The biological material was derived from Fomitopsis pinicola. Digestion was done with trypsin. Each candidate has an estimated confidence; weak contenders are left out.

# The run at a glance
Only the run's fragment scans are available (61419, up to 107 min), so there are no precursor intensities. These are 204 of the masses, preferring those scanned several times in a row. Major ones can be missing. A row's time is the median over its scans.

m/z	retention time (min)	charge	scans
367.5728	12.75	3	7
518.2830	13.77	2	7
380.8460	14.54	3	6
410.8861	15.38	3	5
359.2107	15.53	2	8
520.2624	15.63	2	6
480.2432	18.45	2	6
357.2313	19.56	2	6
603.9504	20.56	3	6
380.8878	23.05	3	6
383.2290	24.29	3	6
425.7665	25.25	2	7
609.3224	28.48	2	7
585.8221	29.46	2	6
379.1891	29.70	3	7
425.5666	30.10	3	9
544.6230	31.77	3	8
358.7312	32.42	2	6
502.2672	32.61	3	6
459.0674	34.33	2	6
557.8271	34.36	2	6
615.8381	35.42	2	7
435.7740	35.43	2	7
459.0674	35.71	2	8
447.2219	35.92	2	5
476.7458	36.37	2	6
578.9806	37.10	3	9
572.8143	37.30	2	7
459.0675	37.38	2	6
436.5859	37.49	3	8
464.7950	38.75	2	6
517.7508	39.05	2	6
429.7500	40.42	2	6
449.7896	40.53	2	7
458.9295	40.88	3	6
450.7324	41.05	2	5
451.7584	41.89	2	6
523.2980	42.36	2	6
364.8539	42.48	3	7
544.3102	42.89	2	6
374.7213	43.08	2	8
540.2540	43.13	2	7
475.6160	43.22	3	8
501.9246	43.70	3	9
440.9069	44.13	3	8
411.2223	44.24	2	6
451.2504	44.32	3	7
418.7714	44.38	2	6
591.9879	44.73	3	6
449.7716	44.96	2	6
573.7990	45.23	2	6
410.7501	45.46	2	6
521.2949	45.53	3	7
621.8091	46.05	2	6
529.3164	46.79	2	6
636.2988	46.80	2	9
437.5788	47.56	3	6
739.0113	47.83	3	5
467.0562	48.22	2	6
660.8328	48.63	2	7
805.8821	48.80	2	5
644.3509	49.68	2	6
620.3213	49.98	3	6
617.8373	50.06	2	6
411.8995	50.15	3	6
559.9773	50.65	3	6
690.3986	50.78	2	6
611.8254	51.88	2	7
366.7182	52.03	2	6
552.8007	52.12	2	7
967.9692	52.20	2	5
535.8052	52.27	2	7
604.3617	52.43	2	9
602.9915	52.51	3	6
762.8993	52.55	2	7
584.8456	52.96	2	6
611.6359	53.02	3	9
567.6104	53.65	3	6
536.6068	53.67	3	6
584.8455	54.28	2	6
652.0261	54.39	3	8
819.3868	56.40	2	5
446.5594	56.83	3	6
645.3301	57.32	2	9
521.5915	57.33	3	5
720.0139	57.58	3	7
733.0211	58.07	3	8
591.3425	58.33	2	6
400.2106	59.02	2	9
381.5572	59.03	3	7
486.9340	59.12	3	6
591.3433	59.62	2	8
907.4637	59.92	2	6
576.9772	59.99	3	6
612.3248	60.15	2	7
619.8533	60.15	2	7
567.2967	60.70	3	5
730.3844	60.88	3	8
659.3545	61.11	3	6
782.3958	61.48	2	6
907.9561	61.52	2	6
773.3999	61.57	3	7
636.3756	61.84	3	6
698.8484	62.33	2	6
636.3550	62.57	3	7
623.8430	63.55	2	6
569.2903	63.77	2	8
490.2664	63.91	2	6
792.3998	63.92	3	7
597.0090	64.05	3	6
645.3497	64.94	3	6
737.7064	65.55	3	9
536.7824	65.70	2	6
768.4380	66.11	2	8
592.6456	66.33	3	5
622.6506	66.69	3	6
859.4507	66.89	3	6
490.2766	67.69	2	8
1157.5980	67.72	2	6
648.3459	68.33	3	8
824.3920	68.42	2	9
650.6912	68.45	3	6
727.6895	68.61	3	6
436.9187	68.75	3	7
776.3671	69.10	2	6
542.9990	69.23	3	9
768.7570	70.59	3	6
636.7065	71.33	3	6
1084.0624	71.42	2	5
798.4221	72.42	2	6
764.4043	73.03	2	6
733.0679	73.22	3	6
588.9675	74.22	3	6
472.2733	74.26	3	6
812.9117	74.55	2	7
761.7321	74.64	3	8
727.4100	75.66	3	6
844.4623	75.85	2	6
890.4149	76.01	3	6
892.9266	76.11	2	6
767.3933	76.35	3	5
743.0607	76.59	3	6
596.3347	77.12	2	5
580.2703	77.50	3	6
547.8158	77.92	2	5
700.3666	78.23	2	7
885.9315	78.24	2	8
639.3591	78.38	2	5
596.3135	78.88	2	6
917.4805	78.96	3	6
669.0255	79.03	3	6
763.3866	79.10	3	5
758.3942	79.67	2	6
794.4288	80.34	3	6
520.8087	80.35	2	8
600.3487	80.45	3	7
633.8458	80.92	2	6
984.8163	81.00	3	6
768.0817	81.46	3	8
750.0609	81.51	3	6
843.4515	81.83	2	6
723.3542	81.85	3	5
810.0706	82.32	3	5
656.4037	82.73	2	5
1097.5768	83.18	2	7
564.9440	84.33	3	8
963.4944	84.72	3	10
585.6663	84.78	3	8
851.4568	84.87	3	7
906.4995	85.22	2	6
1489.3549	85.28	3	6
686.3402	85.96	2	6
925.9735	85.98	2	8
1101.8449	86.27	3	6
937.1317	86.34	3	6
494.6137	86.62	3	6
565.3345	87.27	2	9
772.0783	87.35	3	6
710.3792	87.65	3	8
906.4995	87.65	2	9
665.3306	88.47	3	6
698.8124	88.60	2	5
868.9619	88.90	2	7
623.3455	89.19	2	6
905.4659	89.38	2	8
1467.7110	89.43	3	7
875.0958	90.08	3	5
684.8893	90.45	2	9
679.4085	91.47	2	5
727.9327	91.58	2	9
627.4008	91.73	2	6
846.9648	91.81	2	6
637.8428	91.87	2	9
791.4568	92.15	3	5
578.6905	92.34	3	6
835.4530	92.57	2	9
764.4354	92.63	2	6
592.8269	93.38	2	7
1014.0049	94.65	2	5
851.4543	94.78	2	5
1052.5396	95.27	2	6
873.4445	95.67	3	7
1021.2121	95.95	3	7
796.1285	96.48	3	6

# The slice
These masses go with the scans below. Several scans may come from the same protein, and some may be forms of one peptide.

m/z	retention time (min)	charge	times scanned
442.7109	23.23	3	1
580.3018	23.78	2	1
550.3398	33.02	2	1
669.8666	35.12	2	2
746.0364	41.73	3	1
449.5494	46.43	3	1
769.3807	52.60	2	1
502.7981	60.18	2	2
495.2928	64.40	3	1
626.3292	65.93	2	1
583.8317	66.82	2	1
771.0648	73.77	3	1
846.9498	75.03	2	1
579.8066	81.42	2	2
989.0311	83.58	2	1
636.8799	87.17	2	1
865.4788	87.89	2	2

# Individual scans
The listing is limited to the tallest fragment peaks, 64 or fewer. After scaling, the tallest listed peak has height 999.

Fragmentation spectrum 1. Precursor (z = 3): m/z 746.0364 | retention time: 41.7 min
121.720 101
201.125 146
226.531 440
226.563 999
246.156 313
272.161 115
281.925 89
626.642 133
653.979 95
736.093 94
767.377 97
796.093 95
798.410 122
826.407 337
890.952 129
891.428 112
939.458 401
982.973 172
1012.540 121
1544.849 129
Sequence: SALSPEGPANAGGDGRPVELDAR (60%)
Source protein: Protein MON2 homolog (FOMPIDRAFT_63021, S8DQ94, Fomitopsis schrenkii), if the peptide is right
What each peak is:
y19++: 939.46
y17++: 826.41
y2: 246.16
y20++: 982.97
y9: 1012.54
b3: 272.16

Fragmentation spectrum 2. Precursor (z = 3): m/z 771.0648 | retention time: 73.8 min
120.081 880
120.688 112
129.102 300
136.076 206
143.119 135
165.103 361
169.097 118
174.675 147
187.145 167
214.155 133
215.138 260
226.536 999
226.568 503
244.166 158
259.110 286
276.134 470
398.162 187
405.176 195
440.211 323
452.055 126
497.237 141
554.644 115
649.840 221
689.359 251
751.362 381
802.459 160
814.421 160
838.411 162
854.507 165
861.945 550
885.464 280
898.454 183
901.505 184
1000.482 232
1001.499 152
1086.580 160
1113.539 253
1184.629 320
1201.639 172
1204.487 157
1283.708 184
Sequence: FQEIAPGGLDVAIDAGTFHQPK (90%)
Source protein: GroES-like protein (FOMPIDRAFT_1115061, S8EKR1, Fomitopsis schrenkii)
What each peak is:
Imm-F: 120.08
y17++: 861.95
b2: 276.13
internal-PGGLD: 440.21
y1-H2O: 129.10
b2-NH3: 259.11
y8: 885.46
y9: 1000.48
b3: 405.18
y7: 814.42
y2: 244.17

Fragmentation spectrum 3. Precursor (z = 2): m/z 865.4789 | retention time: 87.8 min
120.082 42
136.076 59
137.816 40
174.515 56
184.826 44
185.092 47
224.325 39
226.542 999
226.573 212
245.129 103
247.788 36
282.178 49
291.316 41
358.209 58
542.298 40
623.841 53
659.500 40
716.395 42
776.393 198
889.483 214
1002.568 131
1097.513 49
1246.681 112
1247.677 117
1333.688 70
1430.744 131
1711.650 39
Sequence: VSLPSPFILGSTINER (90%)
Source protein: Peptide N-acetyl-beta-D-glucosaminyl asparaginase amidase A N-terminal domain-containing protein (FOMPIDRAFT_1126369, S8FA66, Fomitopsis schrenkii)
What each peak is:
y8: 889.48
y7: 776.39
y9: 1002.57
y13: 1430.74
y11 13C: 1247.68
y11: 1246.68
y12: 1333.69
y11++: 623.84
b3-H2O: 282.18
Imm-F: 120.08
internal-PSPFI: 542.30

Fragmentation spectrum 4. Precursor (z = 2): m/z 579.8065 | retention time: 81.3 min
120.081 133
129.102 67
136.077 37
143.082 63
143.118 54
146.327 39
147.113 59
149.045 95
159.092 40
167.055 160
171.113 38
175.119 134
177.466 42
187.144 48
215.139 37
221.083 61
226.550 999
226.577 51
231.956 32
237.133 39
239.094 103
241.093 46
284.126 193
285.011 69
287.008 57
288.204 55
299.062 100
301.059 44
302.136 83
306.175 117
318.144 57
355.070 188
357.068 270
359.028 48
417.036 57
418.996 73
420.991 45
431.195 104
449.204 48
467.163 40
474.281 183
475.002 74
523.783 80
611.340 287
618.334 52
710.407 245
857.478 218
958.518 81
Sequence: [Acetyl]-ASTFVHWLR (99%)
Source protein: Mitochondrial pyruvate carrier (FOMPIDRAFT_1034965, S8EJE9, Fomitopsis schrenkii)
What each peak is:
y4: 611.34
y5: 710.41
y6: 857.48
b3-H2O: 284.13
y3: 474.28
y1: 175.12
Imm-F: 120.08
y4++: 306.18
b4-H2O: 431.20
b3: 302.14
y7: 958.52
y2: 288.20
b4: 449.20
Imm-W: 159.09

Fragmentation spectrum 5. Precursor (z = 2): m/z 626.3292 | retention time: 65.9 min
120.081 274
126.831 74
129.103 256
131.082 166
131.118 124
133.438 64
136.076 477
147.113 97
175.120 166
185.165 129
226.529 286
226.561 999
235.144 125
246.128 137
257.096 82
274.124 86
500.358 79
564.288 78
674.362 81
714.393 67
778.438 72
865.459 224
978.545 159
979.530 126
Sequence: LC[Carbamidomethyl]ISTLGQFGR (90%)
Source protein: Protein MON2 homolog (FOMPIDRAFT_63021, S8DQ94, Fomitopsis schrenkii)
What each peak is:
Imm-F: 120.08
y8: 865.46
y1: 175.12
y9: 978.55
a2: 246.13
b2: 274.12
y5: 564.29
y7: 778.44

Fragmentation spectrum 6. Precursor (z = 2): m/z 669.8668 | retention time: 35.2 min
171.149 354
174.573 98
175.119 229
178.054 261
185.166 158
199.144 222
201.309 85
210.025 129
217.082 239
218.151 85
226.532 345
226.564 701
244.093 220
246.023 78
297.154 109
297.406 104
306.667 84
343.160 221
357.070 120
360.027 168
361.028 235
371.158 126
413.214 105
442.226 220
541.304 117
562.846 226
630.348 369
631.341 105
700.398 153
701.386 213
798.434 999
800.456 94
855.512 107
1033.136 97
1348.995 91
Sequence: VVENVPAPTVDAK (99%)
Source protein: Mitochondrial pyruvate carrier (FOMPIDRAFT_1034965, S8EJE9, Fomitopsis schrenkii)
What each peak is:
y8: 798.43
y6: 630.35
a2: 171.15
b2: 199.14
internal-VEN: 343.16
b4: 442.23
y7: 701.39
b5: 541.30
y2: 218.15

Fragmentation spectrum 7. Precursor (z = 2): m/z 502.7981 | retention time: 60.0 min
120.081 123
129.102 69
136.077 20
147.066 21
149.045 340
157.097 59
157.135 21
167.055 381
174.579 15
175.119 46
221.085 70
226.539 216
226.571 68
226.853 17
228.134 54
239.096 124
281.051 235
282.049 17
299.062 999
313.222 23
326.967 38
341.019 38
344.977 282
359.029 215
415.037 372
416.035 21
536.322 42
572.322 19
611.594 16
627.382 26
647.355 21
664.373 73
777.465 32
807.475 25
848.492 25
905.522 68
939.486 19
Sequence: VGAIQTLFR (90%)
Source protein: Protein MON2 homolog (FOMPIDRAFT_63021, S8DQ94, Fomitopsis schrenkii)
What each peak is:
Imm-F: 120.08
y5: 664.37
a2: 129.10
y8: 905.52
b2: 157.10
b3: 228.13
y1: 175.12
y4: 536.32
y6: 777.47
y7: 848.49
y5-NH3: 647.36

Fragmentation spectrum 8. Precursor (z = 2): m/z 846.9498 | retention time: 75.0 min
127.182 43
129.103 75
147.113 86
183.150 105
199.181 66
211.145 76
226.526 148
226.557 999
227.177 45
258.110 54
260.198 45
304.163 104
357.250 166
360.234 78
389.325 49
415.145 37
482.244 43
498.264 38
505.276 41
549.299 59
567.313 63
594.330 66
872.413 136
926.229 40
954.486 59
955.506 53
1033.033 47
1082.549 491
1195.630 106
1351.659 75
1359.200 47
Sequence: GNVNLLPIPEGVADER (90%)
Source protein: GroES-like protein (FOMPIDRAFT_1115061, S8EKR1, Fomitopsis schrenkii)
What each peak is:
y10: 1082.55
y8: 872.41
y11: 1195.63
y2: 304.16
b6-NH3: 594.33
b5: 498.26

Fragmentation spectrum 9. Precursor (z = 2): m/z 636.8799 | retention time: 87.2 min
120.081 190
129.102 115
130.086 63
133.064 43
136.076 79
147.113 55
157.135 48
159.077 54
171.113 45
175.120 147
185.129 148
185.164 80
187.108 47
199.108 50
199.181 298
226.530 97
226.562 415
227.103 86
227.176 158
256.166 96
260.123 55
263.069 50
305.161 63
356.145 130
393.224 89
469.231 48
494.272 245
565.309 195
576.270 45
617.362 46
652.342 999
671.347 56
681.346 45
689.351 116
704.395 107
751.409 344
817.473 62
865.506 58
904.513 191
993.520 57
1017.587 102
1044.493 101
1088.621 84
Sequence: LAALSLSSLLER (99%)
Source protein: Protein MON2 homolog (FOMPIDRAFT_63021, S8DQ94, Fomitopsis schrenkii)
What each peak is:
y8: 904.51
b2: 185.13
y1: 175.12
y6: 704.40
y9: 1017.59
b3: 256.17
y10: 1088.62
y7: 817.47
a2: 157.14
y5: 617.36
Probably mixed in: LIVDM[Oxidation]TPEELVSATAFR, charge 3, m/z 636.66; its peaks: b2 227.18, y3 393.22, y4 494.27, y5 565.31, y6 652.34, b6 689.35, y7 751.41, b9 1044.49

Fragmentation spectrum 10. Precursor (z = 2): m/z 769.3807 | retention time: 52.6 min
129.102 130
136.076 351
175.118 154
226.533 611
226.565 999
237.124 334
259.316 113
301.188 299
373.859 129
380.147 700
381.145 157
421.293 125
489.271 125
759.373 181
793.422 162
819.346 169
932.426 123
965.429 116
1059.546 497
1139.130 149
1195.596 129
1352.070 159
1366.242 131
Sequence: TYDVPEQYGLAPGK (60%)
Source protein: AB hydrolase-1 domain-containing protein (FOMPIDRAFT_1163331, S8E5H1, Fomitopsis schrenkii), if the peptide is right
What each peak is:
b3: 380.15
y10: 1059.55
Imm-Y: 136.08
a2: 237.12
y3: 301.19
y1-H2O: 129.10

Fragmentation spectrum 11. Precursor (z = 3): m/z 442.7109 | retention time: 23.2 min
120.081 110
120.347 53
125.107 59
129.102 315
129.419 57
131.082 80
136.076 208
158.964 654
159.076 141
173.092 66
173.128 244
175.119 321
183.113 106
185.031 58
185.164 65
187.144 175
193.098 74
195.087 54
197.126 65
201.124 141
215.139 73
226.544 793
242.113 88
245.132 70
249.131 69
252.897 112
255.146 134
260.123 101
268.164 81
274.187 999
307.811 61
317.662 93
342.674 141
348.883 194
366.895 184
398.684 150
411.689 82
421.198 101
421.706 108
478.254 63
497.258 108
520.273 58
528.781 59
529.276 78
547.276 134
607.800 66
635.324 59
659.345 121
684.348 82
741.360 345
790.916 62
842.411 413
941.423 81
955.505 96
Sequence: no confident match

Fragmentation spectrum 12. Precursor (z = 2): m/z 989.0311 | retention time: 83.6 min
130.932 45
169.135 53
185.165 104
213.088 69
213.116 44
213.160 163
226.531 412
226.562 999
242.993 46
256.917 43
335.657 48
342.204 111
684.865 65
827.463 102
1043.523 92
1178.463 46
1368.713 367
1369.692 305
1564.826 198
Sequence: VIEAPVPDISEPDDVILR (90%)
Source protein: GroES-like protein (FOMPIDRAFT_1115061, S8EKR1, Fomitopsis schrenkii)
What each peak is:
y12: 1368.71
y14: 1564.83
b2: 213.16
b3: 342.20
a2: 185.17
y7: 827.46

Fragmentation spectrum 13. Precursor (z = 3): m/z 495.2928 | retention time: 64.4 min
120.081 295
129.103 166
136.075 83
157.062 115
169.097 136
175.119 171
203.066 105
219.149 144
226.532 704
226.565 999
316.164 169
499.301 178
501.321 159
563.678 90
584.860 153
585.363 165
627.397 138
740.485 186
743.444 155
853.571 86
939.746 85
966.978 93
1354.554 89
Sequence: SDLPAFLIKPVQR (99%)
Source protein: RhoGEF-domain-containing protein (DAEQUDRAFT_666975, A0A165RQY9, Daedalea quercina)
What each peak is:
Imm-F: 120.08
y6: 740.49
y4: 499.30
y1: 175.12
internal-PAF: 316.16
y10++ 13C: 585.36
y10++: 584.86
y5: 627.40
b2: 203.07
y7: 853.57

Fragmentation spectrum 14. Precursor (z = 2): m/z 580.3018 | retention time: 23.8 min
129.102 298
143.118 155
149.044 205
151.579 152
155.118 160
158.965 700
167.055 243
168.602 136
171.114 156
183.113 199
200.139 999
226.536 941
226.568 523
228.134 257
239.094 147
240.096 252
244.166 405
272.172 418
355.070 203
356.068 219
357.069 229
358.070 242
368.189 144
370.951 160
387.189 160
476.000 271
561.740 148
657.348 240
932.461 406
Sequence: NLSSTGDLQPK (70%)
Source protein: Protein MON2 homolog (FOMPIDRAFT_63021, S8DQ94, Fomitopsis schrenkii), if the peptide is right
What each peak is:
a2: 200.14
y9: 932.46
y2: 244.17
y1-H2O: 129.10
b2: 228.13
y6: 657.35
internal-TGDL: 387.19

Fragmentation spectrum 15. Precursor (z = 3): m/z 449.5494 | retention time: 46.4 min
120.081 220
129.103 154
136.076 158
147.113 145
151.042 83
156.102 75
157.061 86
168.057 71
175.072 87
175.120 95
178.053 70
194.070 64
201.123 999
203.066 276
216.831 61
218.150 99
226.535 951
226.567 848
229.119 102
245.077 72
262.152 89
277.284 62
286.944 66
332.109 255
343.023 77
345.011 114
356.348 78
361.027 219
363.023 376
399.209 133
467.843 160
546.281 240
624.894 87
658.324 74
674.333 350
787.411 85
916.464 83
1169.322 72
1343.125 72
Sequence: DISDEIQFHSR (99%)
Source protein: Cytochrome P450 (FOMPIDRAFT_1026044, S8DN50, Fomitopsis schrenkii)
What each peak is:
a2: 201.12
y5: 674.33
internal-SDE: 332.11
y4: 546.28
Imm-F: 120.08
y3: 399.21
b2: 229.12
y1: 175.12
y2: 262.15
y6: 787.41
y7: 916.46

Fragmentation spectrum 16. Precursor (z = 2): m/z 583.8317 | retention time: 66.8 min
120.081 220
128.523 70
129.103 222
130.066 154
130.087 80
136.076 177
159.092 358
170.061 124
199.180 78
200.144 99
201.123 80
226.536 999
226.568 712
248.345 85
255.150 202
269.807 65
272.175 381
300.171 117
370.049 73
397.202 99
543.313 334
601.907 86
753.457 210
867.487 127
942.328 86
Sequence: WLNPLPEAVK (90%)
Source protein: a variant or close relative of Cytochrome P450 (FOMPIDRAFT_1026044, S8DN50, Fomitopsis schrenkii)
What each peak is:
a2: 272.18
Imm-W: 159.09
y5: 543.31
y1-H2O: 129.10
y7: 753.46
y8: 867.49
b2: 300.17
y1-NH3: 130.09

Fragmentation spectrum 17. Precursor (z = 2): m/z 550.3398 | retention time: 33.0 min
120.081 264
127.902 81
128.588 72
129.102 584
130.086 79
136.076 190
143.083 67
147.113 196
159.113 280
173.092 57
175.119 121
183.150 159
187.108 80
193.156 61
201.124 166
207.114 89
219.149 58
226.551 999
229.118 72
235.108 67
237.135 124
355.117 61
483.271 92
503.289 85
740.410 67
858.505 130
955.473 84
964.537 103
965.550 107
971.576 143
Sequence: unknown

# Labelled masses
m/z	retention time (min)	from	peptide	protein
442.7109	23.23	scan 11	unassigned	-
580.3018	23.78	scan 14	NLSSTGDLQPK (uncertain)	Protein MON2 homolog (S8DQ94), if the peptide is right
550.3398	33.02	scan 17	unassigned	-
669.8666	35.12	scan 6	VVENVPAPTVDAK	Mitochondrial pyruvate carrier (S8EJE9)
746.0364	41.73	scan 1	SALSPEGPANAGGDGRPVELDAR (uncertain)	Protein MON2 homolog (S8DQ94), if the peptide is right
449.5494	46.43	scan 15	DISDEIQFHSR	Cytochrome P450 (S8DN50)
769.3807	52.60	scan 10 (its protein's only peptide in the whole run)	TYDVPEQYGLAPGK (uncertain)	AB hydrolase-1 domain-containing protein (S8E5H1), if the peptide is right (rests on one peptide)
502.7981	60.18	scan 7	VGAIQTLFR	Protein MON2 homolog (S8DQ94)
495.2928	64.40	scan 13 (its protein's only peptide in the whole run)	SDLPAFLIKPVQR	RhoGEF-domain-containing protein (A0A165RQY9) (rests on one peptide)
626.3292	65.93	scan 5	LC[Carbamidomethyl]ISTLGQFGR	Protein MON2 homolog (S8DQ94)
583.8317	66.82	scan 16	WLNPLPEAVK	a variant or close relative of Cytochrome P450 (S8DN50)
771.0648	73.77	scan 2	FQEIAPGGLDVAIDAGTFHQPK	GroES-like protein (S8EKR1)
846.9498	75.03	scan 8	GNVNLLPIPEGVADER	GroES-like protein (S8EKR1)
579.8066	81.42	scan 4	[Acetyl]-ASTFVHWLR	Mitochondrial pyruvate carrier (S8EJE9)
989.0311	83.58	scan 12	VIEAPVPDISEPDDVILR	GroES-like protein (S8EKR1)
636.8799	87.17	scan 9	LAALSLSSLLER	Protein MON2 homolog (S8DQ94)
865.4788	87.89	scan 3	VSLPSPFILGSTINER	Peptide N-acetyl-beta-D-glucosaminyl asparaginase amidase A N-terminal domain-containing protein (S8FA66)

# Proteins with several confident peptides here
- Scans 2, 8 and 12: 3 peptides of GroES-like protein (FOMPIDRAFT_1115061, S8EKR1, Fomitopsis schrenkii). These scans cover residues 34-51, 167-182 and 266-287 of its 428 residues.
- Scans 4 and 6: 2 peptides of Mitochondrial pyruvate carrier (FOMPIDRAFT_1034965, S8EJE9, Fomitopsis schrenkii). These scans cover residues 2-10 and 107-119 of its 119 residues.
- Scans 5, 7 and 9: 3 peptides of Protein MON2 homolog (FOMPIDRAFT_63021, S8DQ94, Fomitopsis schrenkii). These scans cover residues 974-984, 1043-1051 and 1579-1590 of its 1747 residues. Scans 1 and 14 may belong here too.
- Scans 15 and 16: 2 peptides of Cytochrome P450 (FOMPIDRAFT_1026044, S8DN50, Fomitopsis schrenkii) or of its close relatives.